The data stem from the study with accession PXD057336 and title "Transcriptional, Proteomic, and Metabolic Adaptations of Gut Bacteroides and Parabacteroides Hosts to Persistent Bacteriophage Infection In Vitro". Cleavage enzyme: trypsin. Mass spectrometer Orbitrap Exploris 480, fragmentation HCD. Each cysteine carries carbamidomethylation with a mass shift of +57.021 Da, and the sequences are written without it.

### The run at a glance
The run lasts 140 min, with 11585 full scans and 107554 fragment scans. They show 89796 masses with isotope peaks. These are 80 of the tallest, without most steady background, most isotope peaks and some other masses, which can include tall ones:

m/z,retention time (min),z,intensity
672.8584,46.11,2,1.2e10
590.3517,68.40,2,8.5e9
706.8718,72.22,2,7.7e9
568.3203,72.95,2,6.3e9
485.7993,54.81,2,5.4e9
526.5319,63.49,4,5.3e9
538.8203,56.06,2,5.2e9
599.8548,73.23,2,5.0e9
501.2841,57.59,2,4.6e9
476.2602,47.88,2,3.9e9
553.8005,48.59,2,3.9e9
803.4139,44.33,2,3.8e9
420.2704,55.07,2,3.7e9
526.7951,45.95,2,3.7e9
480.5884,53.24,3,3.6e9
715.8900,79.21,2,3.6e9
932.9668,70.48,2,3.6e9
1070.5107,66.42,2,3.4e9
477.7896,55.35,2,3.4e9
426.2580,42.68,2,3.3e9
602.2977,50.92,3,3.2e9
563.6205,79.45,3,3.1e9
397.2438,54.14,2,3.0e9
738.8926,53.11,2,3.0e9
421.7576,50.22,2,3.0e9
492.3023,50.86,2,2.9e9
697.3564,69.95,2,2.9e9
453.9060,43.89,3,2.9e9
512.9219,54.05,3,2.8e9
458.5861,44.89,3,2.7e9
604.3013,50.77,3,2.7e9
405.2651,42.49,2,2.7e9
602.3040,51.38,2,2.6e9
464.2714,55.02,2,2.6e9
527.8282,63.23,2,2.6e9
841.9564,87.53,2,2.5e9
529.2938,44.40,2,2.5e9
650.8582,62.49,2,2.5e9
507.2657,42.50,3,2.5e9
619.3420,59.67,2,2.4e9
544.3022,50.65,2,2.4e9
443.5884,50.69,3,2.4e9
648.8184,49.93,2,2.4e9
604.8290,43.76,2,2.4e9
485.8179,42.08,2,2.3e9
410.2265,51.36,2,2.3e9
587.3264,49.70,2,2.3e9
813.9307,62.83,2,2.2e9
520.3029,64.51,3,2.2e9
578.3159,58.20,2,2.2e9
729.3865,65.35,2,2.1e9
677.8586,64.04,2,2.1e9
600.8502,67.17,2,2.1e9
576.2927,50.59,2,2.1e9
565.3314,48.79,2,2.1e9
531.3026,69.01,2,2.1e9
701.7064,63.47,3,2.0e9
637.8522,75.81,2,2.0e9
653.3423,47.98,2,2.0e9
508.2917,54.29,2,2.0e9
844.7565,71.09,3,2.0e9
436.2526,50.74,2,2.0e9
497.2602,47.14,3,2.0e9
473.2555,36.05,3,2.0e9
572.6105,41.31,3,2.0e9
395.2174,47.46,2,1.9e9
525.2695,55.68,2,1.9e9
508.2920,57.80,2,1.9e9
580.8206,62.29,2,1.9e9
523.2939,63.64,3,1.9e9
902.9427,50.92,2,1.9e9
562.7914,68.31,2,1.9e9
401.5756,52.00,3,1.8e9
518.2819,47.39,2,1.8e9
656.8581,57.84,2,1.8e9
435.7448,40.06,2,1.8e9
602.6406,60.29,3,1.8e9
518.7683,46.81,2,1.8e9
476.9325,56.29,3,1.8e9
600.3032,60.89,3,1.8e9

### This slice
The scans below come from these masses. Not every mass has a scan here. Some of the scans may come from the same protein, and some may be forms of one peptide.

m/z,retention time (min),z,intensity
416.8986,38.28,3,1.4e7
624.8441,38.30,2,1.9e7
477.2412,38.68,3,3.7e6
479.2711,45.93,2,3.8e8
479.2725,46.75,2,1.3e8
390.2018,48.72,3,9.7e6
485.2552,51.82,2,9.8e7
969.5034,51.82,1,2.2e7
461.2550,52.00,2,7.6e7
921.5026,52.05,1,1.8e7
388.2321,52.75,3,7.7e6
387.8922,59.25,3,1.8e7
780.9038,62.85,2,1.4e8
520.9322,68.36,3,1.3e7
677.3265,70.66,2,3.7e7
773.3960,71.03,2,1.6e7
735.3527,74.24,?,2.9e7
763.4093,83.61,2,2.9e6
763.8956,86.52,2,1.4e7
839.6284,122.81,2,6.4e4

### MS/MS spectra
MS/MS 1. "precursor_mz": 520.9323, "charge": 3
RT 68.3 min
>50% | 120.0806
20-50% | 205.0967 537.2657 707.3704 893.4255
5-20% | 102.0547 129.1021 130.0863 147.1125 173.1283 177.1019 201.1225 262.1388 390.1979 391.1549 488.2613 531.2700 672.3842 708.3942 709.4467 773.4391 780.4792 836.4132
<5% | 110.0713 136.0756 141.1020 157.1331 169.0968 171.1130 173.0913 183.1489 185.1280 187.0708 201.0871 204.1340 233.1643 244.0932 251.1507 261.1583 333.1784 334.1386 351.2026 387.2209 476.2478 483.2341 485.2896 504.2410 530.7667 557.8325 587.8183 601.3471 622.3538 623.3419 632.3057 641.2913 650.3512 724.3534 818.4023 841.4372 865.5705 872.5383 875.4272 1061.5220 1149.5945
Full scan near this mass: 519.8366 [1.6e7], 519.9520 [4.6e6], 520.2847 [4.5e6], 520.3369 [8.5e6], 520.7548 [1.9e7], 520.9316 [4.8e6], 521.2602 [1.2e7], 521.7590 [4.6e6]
Marked peaks: -
Likeliest peptide: unidentified
Several fragments fit a peptide of similar m/z: FGEGIFGADK [z=2] - y1 147.1125, b2 205.0967, y2 262.1388, y3 333.1784, b3 334.1386, y4 390.1979, y5 537.2657, y6 650.3512, y7 707.3704, y8 836.4132

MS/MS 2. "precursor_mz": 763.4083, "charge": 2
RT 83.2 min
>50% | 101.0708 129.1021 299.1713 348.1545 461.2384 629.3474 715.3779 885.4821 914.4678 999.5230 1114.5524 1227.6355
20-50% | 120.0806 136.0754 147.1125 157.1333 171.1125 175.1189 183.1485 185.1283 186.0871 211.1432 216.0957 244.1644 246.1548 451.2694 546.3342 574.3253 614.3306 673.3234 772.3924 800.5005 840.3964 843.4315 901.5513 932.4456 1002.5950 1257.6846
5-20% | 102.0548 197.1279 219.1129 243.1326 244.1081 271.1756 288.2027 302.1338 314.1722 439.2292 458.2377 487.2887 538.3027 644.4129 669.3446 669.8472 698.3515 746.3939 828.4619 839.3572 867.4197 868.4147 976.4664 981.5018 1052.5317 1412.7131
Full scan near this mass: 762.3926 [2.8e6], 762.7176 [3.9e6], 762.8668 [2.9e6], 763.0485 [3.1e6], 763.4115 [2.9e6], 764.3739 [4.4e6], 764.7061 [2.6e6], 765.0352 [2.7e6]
Marked peaks: [(175.1189, "y1 +R"), (288.2027, "y2 +I"), (451.2694, "y3 +Y"), (614.3306, "y4 +Y"), (715.3779, "y5 +T"), (828.4619, "y6 +L"), (885.4821, "y7 +G"), (999.5230, "y8 +N"), (1114.5524, "y9 +D"), (1227.6355, "y10 +L"), (1412.7131, "y12 +GQ"), (171.1125, "b2 +IG"), (299.1713, "b3 +Q"), (698.3515, "b7"), (669.3446, "y11-H2O(2+)"), (271.1756, "a3"), (101.0708, "Imm-Q"), (136.0754, "Imm-Y"), (669.8472, "y11-H2O(2+)+i")]
Likeliest peptide: IGQLDNGLTYYIR (confidence 90%)
Probable second peptide in the scan: VDSYGSMVPINNVAAVNTPDAR [z=3] - y2 246.1548, b3 302.1338, y4 458.2377, y6 673.3234, y7 772.3924, b8 839.3572, y8 843.4315, y9 914.4678

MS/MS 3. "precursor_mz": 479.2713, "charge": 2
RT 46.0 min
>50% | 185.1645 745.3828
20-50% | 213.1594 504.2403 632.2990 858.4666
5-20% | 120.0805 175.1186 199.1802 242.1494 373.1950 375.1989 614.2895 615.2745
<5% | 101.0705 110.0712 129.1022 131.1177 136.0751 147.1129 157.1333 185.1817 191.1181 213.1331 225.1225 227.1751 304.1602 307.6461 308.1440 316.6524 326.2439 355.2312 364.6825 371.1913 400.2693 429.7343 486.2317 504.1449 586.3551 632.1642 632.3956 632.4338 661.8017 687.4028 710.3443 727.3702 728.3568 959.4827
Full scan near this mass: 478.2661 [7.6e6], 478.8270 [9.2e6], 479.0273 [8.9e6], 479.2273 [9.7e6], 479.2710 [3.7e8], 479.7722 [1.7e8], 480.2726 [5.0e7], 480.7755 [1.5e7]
Marked peaks: [(175.1186, "y1 +R"), (304.1602, "y2 +E"), (375.1989, "y3 +A"), (504.2403, "y4 +E"), (632.2990, "y5 +Q"), (316.6524, "y5(2+)"), (745.3828, "y6 +L"), (373.1950, "y6(2+)"), (858.4666, "y7 +L"), (429.7343, "y7(2+)"), (213.1594, "b2 +VL"), (326.2439, "b3 +L"), (486.2317, "y4-H2O"), (614.2895, "y5-H2O"), (615.2745, "y5-NH3"), (307.6461, "y5-H2O(2+)"), (727.3702, "y6-H2O"), (728.3568, "y6-NH3"), (364.6825, "y6-NH3(2+)"), (185.1645, "a2"), (199.1802, "int. LL-CO"), (227.1751, "int. LL"), (242.1494, "int. LQ"), (355.2312, "int. LLQ"), (371.1913, "int. LQE"), (101.0705, "Imm-Q")]
Likeliest peptide: VLLQEAER (confidence 99%)

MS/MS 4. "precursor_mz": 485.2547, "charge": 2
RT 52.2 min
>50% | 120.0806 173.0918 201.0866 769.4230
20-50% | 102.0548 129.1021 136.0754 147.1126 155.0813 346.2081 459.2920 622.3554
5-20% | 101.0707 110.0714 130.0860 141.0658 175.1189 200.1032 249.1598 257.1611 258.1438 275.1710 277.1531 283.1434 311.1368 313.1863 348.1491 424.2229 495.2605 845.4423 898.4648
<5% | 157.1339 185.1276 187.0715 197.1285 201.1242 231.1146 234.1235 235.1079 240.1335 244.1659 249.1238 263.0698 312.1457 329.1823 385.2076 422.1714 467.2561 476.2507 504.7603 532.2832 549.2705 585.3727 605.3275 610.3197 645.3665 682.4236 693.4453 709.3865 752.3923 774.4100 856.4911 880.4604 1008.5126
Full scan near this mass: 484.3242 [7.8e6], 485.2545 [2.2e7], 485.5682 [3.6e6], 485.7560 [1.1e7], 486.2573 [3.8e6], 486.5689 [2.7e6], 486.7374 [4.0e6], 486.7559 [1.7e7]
Marked peaks: [(147.1126, "y1 +K"), (275.1710, "y2 +Q"), (346.2081, "y3 +A"), (459.2920, "y4 +I"), (622.3554, "y5 +Y"), (769.4230, "y6 +F"), (898.4648, "y7 +E"), (201.0866, "b2 +AE"), (129.1021, "y1-H2O"), (130.0860, "y1-NH3"), (257.1611, "y2-H2O"), (258.1438, "y2-NH3"), (329.1823, "y3-NH3"), (605.3275, "y5-NH3"), (752.3923, "y6-NH3"), (880.4604, "y7-H2O"), (173.0918, "a2"), (476.2507, "precursor-H2O(2+)"), (157.1339, "int. IA-CO"), (185.1276, "int. IA"), (200.1032, "int. AQ"), (249.1598, "int. YI-CO"), (277.1531, "int. YI"), (283.1434, "int. FY-CO"), (311.1368, "int. FY"), (313.1863, "int. IAQ"), (424.2229, "int. FYI"), (495.2605, "int. FYIA"), (101.0707, "Imm-Q"), (102.0548, "Imm-E"), (120.0806, "Imm-F"), (136.0754, "Imm-Y")]
Likeliest peptide: AEFYIAQK (confidence 99%)
Probable second peptide in the scan: ADM[Oxidation]LYAEIDRNK [z=3] - b2 187.0715, y4 532.2832, y5 645.3665, y6 774.4100, y7 845.4423, y8 1008.5126

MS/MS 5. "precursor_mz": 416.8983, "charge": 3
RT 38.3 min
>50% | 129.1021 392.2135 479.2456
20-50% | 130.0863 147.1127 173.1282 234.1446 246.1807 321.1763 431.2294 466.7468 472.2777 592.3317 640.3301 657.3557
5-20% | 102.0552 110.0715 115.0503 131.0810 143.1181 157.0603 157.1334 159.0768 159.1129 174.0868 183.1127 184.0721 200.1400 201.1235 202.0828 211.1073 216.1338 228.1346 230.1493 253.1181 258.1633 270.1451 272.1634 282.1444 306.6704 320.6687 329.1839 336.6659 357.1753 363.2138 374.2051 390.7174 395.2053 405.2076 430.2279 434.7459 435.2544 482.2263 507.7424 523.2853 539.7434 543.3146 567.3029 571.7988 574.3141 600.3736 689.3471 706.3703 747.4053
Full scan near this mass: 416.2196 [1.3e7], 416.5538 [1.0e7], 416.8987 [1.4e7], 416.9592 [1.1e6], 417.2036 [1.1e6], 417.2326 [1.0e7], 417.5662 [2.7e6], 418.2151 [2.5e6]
Marked peaks: [(147.1127, "y1 +K"), (234.1446, "y2 +S"), (321.1763, "y3 +S"), (392.2135, "y4 +A"), (479.2456, "y5 +S"), (592.3317, "y6 +L"), (706.3703, "y7 +N"), (574.3141, "y11(2+)"), (230.1493, "b2 +TK"), (430.2279, "b4 +EA"), (543.3146, "b5 +L"), (272.1634, "b5(2+)"), (657.3557, "b6 +N"), (329.1839, "b6(2+)"), (129.1021, "y1-H2O"), (130.0863, "y1-NH3"), (216.1338, "y2-H2O"), (374.2051, "y4-H2O"), (689.3471, "y7-NH3"), (640.3301, "b6-NH3"), (320.6687, "b6-NH3(2+)"), (131.0810, "int. SA-CO"), (159.0768, "int. SA"), (173.1282, "int. LS-CO"), (183.1127, "int. LS-H2O"), (200.1400, "int. LN-CO"), (201.1235, "int. LS"), (228.1346, "int. LN"), (102.0552, "Imm-E")]
Likeliest peptide: TKEALNLSASSK (confidence 99%)

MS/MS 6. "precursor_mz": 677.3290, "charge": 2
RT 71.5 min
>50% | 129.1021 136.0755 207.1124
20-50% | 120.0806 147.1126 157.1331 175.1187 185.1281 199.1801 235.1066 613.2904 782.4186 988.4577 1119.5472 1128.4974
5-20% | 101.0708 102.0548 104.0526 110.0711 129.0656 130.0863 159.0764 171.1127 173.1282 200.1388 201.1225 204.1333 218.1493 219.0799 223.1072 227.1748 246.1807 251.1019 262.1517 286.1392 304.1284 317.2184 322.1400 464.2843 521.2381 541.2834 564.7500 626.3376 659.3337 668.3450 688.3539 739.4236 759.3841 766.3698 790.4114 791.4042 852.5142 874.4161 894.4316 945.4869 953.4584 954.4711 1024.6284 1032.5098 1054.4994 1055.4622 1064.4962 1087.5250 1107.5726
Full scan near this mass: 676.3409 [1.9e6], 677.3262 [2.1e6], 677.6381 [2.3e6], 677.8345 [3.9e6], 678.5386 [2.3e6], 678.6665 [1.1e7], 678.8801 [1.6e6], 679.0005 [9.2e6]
Marked peaks: [(147.1126, "y1 +K"), (218.1493, "y2 +A"), (317.2184, "y3 +V"), (464.2843, "y4 +F"), (782.4186, "y7 +GNF"), (945.4869, "y8 +Y"), (1032.5098, "y9 +S"), (1119.5472, "y10 +S"), (235.1066, "b2 +AY"), (322.1400, "b3 +S"), (129.1021, "y1-H2O"), (130.0863, "y1-NH3"), (200.1388, "y2-H2O"), (201.1225, "y2-NH3"), (304.1284, "b3-H2O"), (207.1124, "a2"), (120.0806, "Imm-F"), (136.0755, "Imm-Y")]
Likeliest peptide: AYSSYGNFFVAK (confidence 99%)
Probable second peptide in the scan: LASYADCYVNDAFGTAHR [z=3] - y1 175.1187, b2 185.1281, y5 541.2834, y6 688.3539, y7 759.3841, y8 874.4161, y9 988.4577, y10 1087.5250

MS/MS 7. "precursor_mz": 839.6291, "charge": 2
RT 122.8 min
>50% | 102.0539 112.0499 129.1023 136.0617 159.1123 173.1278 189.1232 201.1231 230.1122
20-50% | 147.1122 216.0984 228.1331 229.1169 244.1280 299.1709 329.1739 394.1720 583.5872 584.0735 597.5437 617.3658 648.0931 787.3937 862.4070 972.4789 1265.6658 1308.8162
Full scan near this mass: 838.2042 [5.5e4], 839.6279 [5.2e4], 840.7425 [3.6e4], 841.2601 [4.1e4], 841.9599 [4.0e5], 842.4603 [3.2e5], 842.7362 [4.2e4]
Marked peaks: -
Likeliest peptide: unidentified

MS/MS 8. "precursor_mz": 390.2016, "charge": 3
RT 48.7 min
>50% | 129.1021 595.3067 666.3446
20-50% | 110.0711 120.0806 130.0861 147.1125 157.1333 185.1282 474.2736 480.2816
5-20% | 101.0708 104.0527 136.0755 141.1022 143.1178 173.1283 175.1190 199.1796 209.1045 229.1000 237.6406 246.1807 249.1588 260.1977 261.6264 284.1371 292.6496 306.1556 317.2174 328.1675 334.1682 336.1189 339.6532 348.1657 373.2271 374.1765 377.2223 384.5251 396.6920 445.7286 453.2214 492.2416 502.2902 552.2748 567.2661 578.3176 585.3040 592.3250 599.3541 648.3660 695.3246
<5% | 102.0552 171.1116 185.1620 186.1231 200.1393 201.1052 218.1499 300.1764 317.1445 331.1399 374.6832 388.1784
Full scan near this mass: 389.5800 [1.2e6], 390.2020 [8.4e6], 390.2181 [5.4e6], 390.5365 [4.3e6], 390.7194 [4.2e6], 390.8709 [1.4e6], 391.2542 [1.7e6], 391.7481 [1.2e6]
Marked peaks: [(175.1190, "y1 +R"), (474.2736, "y3 +LW"), (237.6406, "y3(2+)"), (567.2661, "b4"), (284.1371, "b4(2+)"), (695.3246, "b5 +Q"), (348.1657, "b5(2+)"), (585.3040, "y4-NH3"), (339.6532, "b5-NH3(2+)"), (101.0708, "a1"), (384.5251, "precursor-NH3(3+)"), (104.0527, "Imm-M"), (136.0755, "Imm-Y")]
Likeliest peptide: QM[Oxidation]YKQLWR (confidence 25%); alternatively PFEMGKTMVK at M+1 (confidence 10%); alternatively something else (confidence 65%)
Another sequence also explains some of the peaks.

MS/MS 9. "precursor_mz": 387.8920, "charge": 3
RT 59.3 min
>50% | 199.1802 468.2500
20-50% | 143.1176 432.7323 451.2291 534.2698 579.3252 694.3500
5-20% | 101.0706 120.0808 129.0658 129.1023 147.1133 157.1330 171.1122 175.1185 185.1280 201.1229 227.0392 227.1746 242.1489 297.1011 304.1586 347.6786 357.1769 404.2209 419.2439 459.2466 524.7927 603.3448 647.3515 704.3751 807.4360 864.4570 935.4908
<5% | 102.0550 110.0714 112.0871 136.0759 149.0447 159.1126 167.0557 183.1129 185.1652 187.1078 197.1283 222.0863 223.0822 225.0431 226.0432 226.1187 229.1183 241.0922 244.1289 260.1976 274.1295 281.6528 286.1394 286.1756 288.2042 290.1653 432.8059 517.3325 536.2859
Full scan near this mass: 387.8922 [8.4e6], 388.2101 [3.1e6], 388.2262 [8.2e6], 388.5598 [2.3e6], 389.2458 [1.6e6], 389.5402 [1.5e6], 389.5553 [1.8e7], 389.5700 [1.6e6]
Marked peaks: [(175.1185, "y1 +R"), (304.1586, "y2 +E"), (451.2291, "y3 +F"), (226.1187, "y3(2+)"), (579.3252, "y4 +K"), (290.1653, "y4(2+)"), (694.3500, "y5 +D"), (347.6786, "y5(2+)"), (807.4360, "y6 +L"), (404.2209, "y6(2+)"), (864.4570, "y7 +G"), (432.7323, "y7(2+)"), (935.4908, "y8 +A"), (468.2500, "y8(2+)"), (524.7927, "y9(2+) +I"), (227.1746, "b2 +LI"), (281.6528, "y4-NH3(2+)"), (459.2466, "y8-H2O(2+)"), (199.1802, "a2"), (101.0706, "int. AG-CO"), (129.0658, "int. AG"), (143.1176, "int. GL-CO"), (157.1330, "int. IA-CO"), (171.1122, "int. GL"), (185.1280, "int. IA"), (201.1229, "int. LD-CO"), (229.1183, "int. LD"), (242.1489, "int. IAG"), (244.1289, "int. DK"), (286.1394, "int. GLD"), (357.1769, "int. AGLD"), (102.0550, "Imm-E"), (112.0871, "Imm-R-NH3"), (120.0808, "Imm-F")]
Likeliest peptide: LIAGLDKFER (confidence 99%)

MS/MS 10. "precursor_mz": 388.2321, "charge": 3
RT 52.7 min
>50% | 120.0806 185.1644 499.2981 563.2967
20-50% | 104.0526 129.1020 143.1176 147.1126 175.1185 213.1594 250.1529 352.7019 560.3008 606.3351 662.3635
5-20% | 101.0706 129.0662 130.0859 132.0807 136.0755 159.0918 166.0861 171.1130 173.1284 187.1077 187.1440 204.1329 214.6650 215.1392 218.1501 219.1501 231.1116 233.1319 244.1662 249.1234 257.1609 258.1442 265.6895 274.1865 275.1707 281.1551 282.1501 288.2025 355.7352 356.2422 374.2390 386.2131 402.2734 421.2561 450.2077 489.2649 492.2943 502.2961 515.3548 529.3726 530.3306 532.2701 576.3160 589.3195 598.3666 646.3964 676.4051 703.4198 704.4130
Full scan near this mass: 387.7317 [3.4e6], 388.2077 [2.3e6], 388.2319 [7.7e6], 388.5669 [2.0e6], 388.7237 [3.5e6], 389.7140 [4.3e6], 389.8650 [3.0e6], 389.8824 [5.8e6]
Marked peaks: [(147.1126, "y1 +K"), (275.1707, "y2 +Q"), (374.2390, "y3 +V"), (489.2649, "y4 +D"), (560.3008, "y5 +A"), (129.1020, "y1-H2O"), (130.0859, "y1-NH3"), (257.1609, "y2-H2O"), (258.1442, "y2-NH3"), (101.0706, "Imm-Q"), (120.0806, "Imm-F")]
Likeliest peptide: LKTIFADVQK (confidence 99%)

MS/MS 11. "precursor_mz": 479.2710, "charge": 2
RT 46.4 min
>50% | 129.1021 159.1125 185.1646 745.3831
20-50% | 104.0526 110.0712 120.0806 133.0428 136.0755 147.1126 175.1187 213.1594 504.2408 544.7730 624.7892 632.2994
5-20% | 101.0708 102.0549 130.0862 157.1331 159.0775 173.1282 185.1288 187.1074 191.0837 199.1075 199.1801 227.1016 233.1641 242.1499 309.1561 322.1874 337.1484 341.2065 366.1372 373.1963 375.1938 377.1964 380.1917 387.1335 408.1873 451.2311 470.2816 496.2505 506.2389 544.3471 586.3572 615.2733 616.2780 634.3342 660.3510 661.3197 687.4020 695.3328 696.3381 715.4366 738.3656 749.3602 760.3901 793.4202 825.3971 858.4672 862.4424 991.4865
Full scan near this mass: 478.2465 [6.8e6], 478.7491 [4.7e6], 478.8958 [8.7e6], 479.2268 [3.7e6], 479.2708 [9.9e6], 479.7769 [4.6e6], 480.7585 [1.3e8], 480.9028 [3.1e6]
The same precursor as scan 3 and at about the same time. Recurring here: scan 3's b2, y1, y3, y4, y5, y6, y6(2+) and y7.
Marked peaks: [(175.1187, "y1 +R"), (375.1938, "y3 +AE"), (504.2408, "y4 +E"), (632.2994, "y5 +Q"), (745.3831, "y6 +L"), (373.1963, "y6(2+)"), (858.4672, "y7 +L"), (213.1594, "b2 +VL"), (615.2733, "y5-NH3"), (185.1646, "a2"), (101.0708, "Imm-Q"), (102.0549, "Imm-E")]
Likeliest peptide: VLLQEAER (confidence 99%)
Probable second peptide in the scan: SVCPELDKEAMR [z=3] - b2 187.1074, y3 377.1964, y4 506.2389, y5 634.3342, y6 749.3602, y7 862.4424, y8 991.4865

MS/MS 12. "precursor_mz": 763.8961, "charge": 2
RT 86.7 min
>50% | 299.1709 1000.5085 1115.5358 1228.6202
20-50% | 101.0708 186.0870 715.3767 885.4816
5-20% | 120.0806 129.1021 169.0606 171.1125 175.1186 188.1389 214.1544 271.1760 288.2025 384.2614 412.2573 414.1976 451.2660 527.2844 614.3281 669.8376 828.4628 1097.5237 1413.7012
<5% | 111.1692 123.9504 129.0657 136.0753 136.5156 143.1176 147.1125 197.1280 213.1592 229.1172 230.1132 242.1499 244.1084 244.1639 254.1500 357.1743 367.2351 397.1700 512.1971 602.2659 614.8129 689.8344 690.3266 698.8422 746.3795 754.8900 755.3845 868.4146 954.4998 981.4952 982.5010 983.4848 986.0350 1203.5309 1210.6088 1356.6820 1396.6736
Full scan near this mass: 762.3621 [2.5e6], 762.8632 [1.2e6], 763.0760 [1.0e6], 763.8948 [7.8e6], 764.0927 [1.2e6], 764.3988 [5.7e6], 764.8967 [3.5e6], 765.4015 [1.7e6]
Relative to scan 2, the neutral mass is about 0.98 Da heavier. Shared peaks include scan 2's b3, y1, y2, y3, y4, y5, y6 and y7. Shifted by that mass: scan 2's y8 to 1000.5085, y9 to 1115.5358, y10 to 1228.6202, y12 to 1413.7012.
Marked peaks: [(175.1186, "y1 +R"), (288.2025, "y2 +I"), (451.2660, "y3 +Y"), (614.3281, "y4 +Y"), (715.3767, "y5 +T"), (828.4628, "y6 +L"), (885.4816, "y7 +G"), (1000.5085, "y8 +N[Deamidated]"), (1115.5358, "y9 +D"), (1228.6202, "y10 +L"), (614.8129, "y10(2+)"), (1356.6820, "y11 +Q"), (1413.7012, "y12 +G"), (171.1125, "b2 +IG"), (299.1709, "b3 +Q"), (412.2573, "b4 +L"), (527.2844, "b5 +D"), (982.5010, "y8-H2O"), (983.4848, "y8-NH3"), (1097.5237, "y9-H2O"), (1210.6088, "y10-H2O"), (669.8376, "y11-H2O(2+)"), (1396.6736, "y12-NH3"), (698.8422, "y12-NH3(2+)"), (143.1176, "a2"), (271.1760, "a3"), (384.2614, "a4"), (754.8900, "precursor-H2O(2+)"), (755.3845, "precursor-NH3(2+)"), (186.0870, "int. GQ"), (214.1544, "int. QL-CO"), (229.1172, "int. LD"), (242.1499, "int. QL"), (357.1743, "int. QLD"), (414.1976, "int. GQLD"), (101.0708, "Imm-Q"), (136.0753, "Imm-Y")]
Likeliest peptide: IGQLDN[Deamidated]GLTYYIR (confidence 99%)

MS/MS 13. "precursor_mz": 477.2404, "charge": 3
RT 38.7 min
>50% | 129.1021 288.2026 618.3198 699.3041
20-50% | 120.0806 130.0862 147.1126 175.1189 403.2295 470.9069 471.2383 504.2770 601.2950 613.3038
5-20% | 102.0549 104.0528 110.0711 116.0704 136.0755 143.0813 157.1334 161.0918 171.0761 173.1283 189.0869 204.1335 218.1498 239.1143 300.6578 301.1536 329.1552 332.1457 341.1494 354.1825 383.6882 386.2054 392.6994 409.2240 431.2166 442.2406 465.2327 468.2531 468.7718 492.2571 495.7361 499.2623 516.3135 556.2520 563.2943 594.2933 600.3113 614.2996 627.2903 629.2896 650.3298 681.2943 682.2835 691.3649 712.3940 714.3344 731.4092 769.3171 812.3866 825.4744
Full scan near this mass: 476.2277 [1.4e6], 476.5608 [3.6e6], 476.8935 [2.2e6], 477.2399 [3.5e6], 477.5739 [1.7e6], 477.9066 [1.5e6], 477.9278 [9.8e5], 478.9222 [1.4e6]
Marked peaks: [(175.1189, "y1 +R"), (288.2026, "y2 +L"), (403.2295, "y3 +D"), (504.2770, "y4 +T"), (618.3198, "y5 +N"), (731.4092, "y6 +I"), (189.0869, "b2 +ST"), (699.3041, "b7"), (812.3866, "b8 +I"), (386.2054, "y3-NH3"), (600.3113, "y5-H2O"), (601.2950, "y5-NH3"), (300.6578, "y5-H2O(2+)"), (301.1536, "y5-NH3(2+)"), (171.0761, "b2-H2O"), (681.2943, "b7-H2O"), (682.2835, "b7-NH3"), (341.1494, "b7-H2O(2+)"), (161.0918, "a2"), (471.2383, "precursor-H2O(3+)"), (239.1143, "int. TH"), (110.0711, "Imm-H")]
Likeliest peptide: STTHNTGINTDLR (confidence 99%)
Probable second peptide in the scan: RGDIGNTSAM[Oxidation]YAR [z=3] - b3 329.1552, b4 442.2406, b5 499.2623, y4 556.2520, b6 613.3038, y5 627.2903

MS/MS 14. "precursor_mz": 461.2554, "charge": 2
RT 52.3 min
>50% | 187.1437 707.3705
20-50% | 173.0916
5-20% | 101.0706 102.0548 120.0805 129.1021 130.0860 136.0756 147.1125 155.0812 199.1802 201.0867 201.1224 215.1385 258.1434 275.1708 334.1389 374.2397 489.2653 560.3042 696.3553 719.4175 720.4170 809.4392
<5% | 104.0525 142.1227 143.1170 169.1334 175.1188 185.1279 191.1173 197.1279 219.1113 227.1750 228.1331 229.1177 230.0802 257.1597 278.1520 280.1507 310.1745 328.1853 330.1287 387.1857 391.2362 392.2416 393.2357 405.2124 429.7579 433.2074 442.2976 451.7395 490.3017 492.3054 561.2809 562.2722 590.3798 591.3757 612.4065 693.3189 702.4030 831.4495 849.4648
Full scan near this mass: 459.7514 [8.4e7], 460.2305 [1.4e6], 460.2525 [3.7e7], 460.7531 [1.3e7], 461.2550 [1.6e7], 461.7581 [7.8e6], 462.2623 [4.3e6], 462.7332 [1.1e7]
Relative to scan 10, the neutral mass is about 241.18 Da lighter. Shared peaks include scan 10's y1, y2, y3, y4 and y5.
Marked peaks: [(147.1125, "y1 +K"), (275.1708, "y2 +Q"), (374.2397, "y3 +V"), (489.2653, "y4 +D"), (560.3042, "y5 +A"), (707.3705, "y6 +F"), (215.1385, "b2 +TI"), (129.1021, "y1-H2O"), (130.0860, "y1-NH3"), (257.1597, "y2-H2O"), (258.1434, "y2-NH3"), (197.1279, "b2-H2O"), (187.1437, "a2"), (191.1173, "int. FA-CO"), (219.1113, "int. FA"), (228.1331, "int. VQ"), (334.1389, "int. FAD"), (433.2074, "int. FADV"), (101.0706, "Imm-Q"), (120.0805, "Imm-F")]
Likeliest peptide: TIFADVQK (confidence 99%)

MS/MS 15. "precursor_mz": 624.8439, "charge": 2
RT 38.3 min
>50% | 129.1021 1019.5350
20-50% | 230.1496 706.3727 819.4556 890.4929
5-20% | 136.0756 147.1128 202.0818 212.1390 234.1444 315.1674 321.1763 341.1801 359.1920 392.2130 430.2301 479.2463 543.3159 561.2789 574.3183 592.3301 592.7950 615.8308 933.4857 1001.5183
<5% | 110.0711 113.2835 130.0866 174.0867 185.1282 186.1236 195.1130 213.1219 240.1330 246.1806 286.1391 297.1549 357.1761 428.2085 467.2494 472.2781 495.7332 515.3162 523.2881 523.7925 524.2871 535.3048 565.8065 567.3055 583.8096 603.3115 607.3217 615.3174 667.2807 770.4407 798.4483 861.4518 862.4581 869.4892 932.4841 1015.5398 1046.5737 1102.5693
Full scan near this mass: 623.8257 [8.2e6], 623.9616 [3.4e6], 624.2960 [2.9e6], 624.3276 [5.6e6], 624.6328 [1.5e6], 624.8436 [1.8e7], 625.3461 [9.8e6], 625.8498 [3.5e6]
Same neutral mass as scan 5, at another charge and at about the same time. Shared peaks include scan 5's y1, y2, y3, y4, y5, y6, y7 and y11(2+).
Marked peaks: [(147.1128, "y1 +K"), (234.1444, "y2 +S"), (321.1763, "y3 +S"), (392.2130, "y4 +A"), (479.2463, "y5 +S"), (592.3301, "y6 +L"), (706.3727, "y7 +N"), (819.4556, "y8 +L"), (890.4929, "y9 +A"), (1019.5350, "y10 +E"), (574.3183, "y11(2+) +K"), (230.1496, "b2 +TK"), (359.1920, "b3 +E"), (430.2301, "b4 +A"), (543.3159, "b5 +L"), (770.4407, "b7 +NL"), (1015.5398, "b10 +SAS"), (1102.5693, "b11 +S"), (129.1021, "y1-H2O"), (130.0866, "y1-NH3"), (1001.5183, "y10-H2O"), (565.8065, "y11-NH3(2+)"), (212.1390, "b2-H2O"), (213.1219, "b2-NH3"), (341.1801, "b3-H2O"), (515.3162, "a5"), (615.8308, "precursor-H2O(2+)"), (185.1282, "int. AL")]
Likeliest peptide: TKEALNLSASSK (confidence 99%)
Probable second peptide in the scan: NSLANM[Oxidation]KPEVK [z=2] - b2 202.0818, y2 246.1806, b3 315.1674, y4 472.2781, y7 861.4518, y8 932.4841

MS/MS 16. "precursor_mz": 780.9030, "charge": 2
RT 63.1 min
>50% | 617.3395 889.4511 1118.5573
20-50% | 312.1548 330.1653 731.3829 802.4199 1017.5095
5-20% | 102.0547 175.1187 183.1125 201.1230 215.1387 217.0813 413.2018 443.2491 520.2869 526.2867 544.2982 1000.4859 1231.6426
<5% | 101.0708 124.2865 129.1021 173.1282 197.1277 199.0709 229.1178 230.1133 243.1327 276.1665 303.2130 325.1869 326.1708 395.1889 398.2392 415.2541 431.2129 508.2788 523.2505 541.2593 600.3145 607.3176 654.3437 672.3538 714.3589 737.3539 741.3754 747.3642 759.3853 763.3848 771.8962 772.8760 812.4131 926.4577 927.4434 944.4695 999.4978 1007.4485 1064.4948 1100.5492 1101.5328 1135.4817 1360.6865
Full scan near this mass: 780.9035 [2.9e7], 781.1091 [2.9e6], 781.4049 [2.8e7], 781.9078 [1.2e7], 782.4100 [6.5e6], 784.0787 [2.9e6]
Marked peaks: [(175.1187, "y1 +R"), (276.1665, "y2 +T"), (520.2869, "y4 +PF"), (617.3395, "y5 +P"), (731.3829, "y6 +N"), (802.4199, "y7 +A"), (889.4511, "y8 +S"), (1017.5095, "y9 +Q"), (1118.5573, "y10 +T"), (1231.6426, "y11 +L"), (1360.6865, "y12 +E"), (201.1230, "b2 +LS"), (330.1653, "b3 +E"), (443.2491, "b4 +L"), (544.2982, "b5 +T"), (672.3538, "b6 +Q"), (759.3853, "b7 +S"), (944.4695, "b9 +AN"), (600.3145, "y5-NH3"), (714.3589, "y6-NH3"), (999.4978, "y9-H2O"), (1000.4859, "y9-NH3"), (1100.5492, "y10-H2O"), (1101.5328, "y10-NH3"), (607.3176, "y11-H2O(2+)"), (183.1125, "b2-H2O"), (312.1548, "b3-H2O"), (526.2867, "b5-H2O"), (654.3437, "b6-H2O"), (741.3754, "b7-H2O"), (812.4131, "b8-H2O"), (926.4577, "b9-H2O"), (927.4434, "b9-NH3"), (173.1282, "a2"), (415.2541, "a4"), (771.8962, "precursor-H2O(2+)"), (197.1277, "int. LT-H2O"), (199.0709, "int. SE-H2O"), (215.1387, "int. LT"), (217.0813, "int. SE"), (230.1133, "int. TQ"), (243.1327, "int. EL"), (431.2129, "int. SELT"), (101.0708, "Imm-Q"), (102.0547, "Imm-E")]
Likeliest peptide: LSELTQSANPPFTR (confidence 99%)

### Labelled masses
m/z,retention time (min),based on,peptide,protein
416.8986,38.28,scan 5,TKEALNLSASSK,Peptidase M16 inactive domain protein (A0A6N2WHT5)
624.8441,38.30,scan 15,TKEALNLSASSK,Peptidase M16 inactive domain protein (A0A6N2WHT5)
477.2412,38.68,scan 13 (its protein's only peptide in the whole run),STTHNTGINTDLR,TonB-dependent receptor (A0A414L8S9) (rests on one peptide)
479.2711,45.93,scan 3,VLLQEAER,Peptidase M16 inactive domain protein (A0A6N2WHT5)
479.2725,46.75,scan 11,VLLQEAER,Peptidase M16 inactive domain protein (A0A6N2WHT5)
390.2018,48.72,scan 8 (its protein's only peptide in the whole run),QM[Oxidation]YKQLWR (only a guess),"Tetratricopeptide repeat protein (A0A6N2TBI6), if the peptide is right (rests on one peptide)"
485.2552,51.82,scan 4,AEFYIAQK,Peptidase M16 inactive domain protein (A0A6N2WHT5)
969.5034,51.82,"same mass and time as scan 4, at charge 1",AEFYIAQK,Peptidase M16 inactive domain protein (A0A6N2WHT5)
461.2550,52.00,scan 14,TIFADVQK,Peptidase M16 inactive domain protein (A0A6N2WHT5)
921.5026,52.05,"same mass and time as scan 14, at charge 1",TIFADVQK,Peptidase M16 inactive domain protein (A0A6N2WHT5)
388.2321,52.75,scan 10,LKTIFADVQK,Peptidase M16 inactive domain protein (A0A6N2WHT5)
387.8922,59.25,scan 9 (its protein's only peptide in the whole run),LIAGLDKFER,Sigma-70 family RNA polymerase sigma factor (A0AB37MCL9) (rests on one peptide)
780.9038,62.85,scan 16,LSELTQSANPPFTR,Peptidase M16 inactive domain protein (A0A6N2WHT5)
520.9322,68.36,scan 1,unassigned,-
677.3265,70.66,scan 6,AYSSYGNFFVAK,Peptidase M16 inactive domain protein (A0A6N2WHT5)
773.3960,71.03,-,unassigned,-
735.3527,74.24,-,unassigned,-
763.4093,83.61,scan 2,IGQLDNGLTYYIR,Peptidase M16 inactive domain protein (A0A6N2WHT5)
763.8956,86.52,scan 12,IGQLDN[Deamidated]GLTYYIR,Peptidase M16 inactive domain protein (A0A6N2WHT5)
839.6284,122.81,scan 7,unassigned,-

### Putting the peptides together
- Scans 2, 3, 4, 5, 6, 10, 11, 12, 14, 15 and 16: 8 peptides of Peptidase M16 inactive domain protein (BILFYP9_03459, A0A6N2WHT5, Bacteroides intestinalis). These scans cover residues 40-52, 61-68, 250-259, 329-366 and 376-383 of its 945 residues.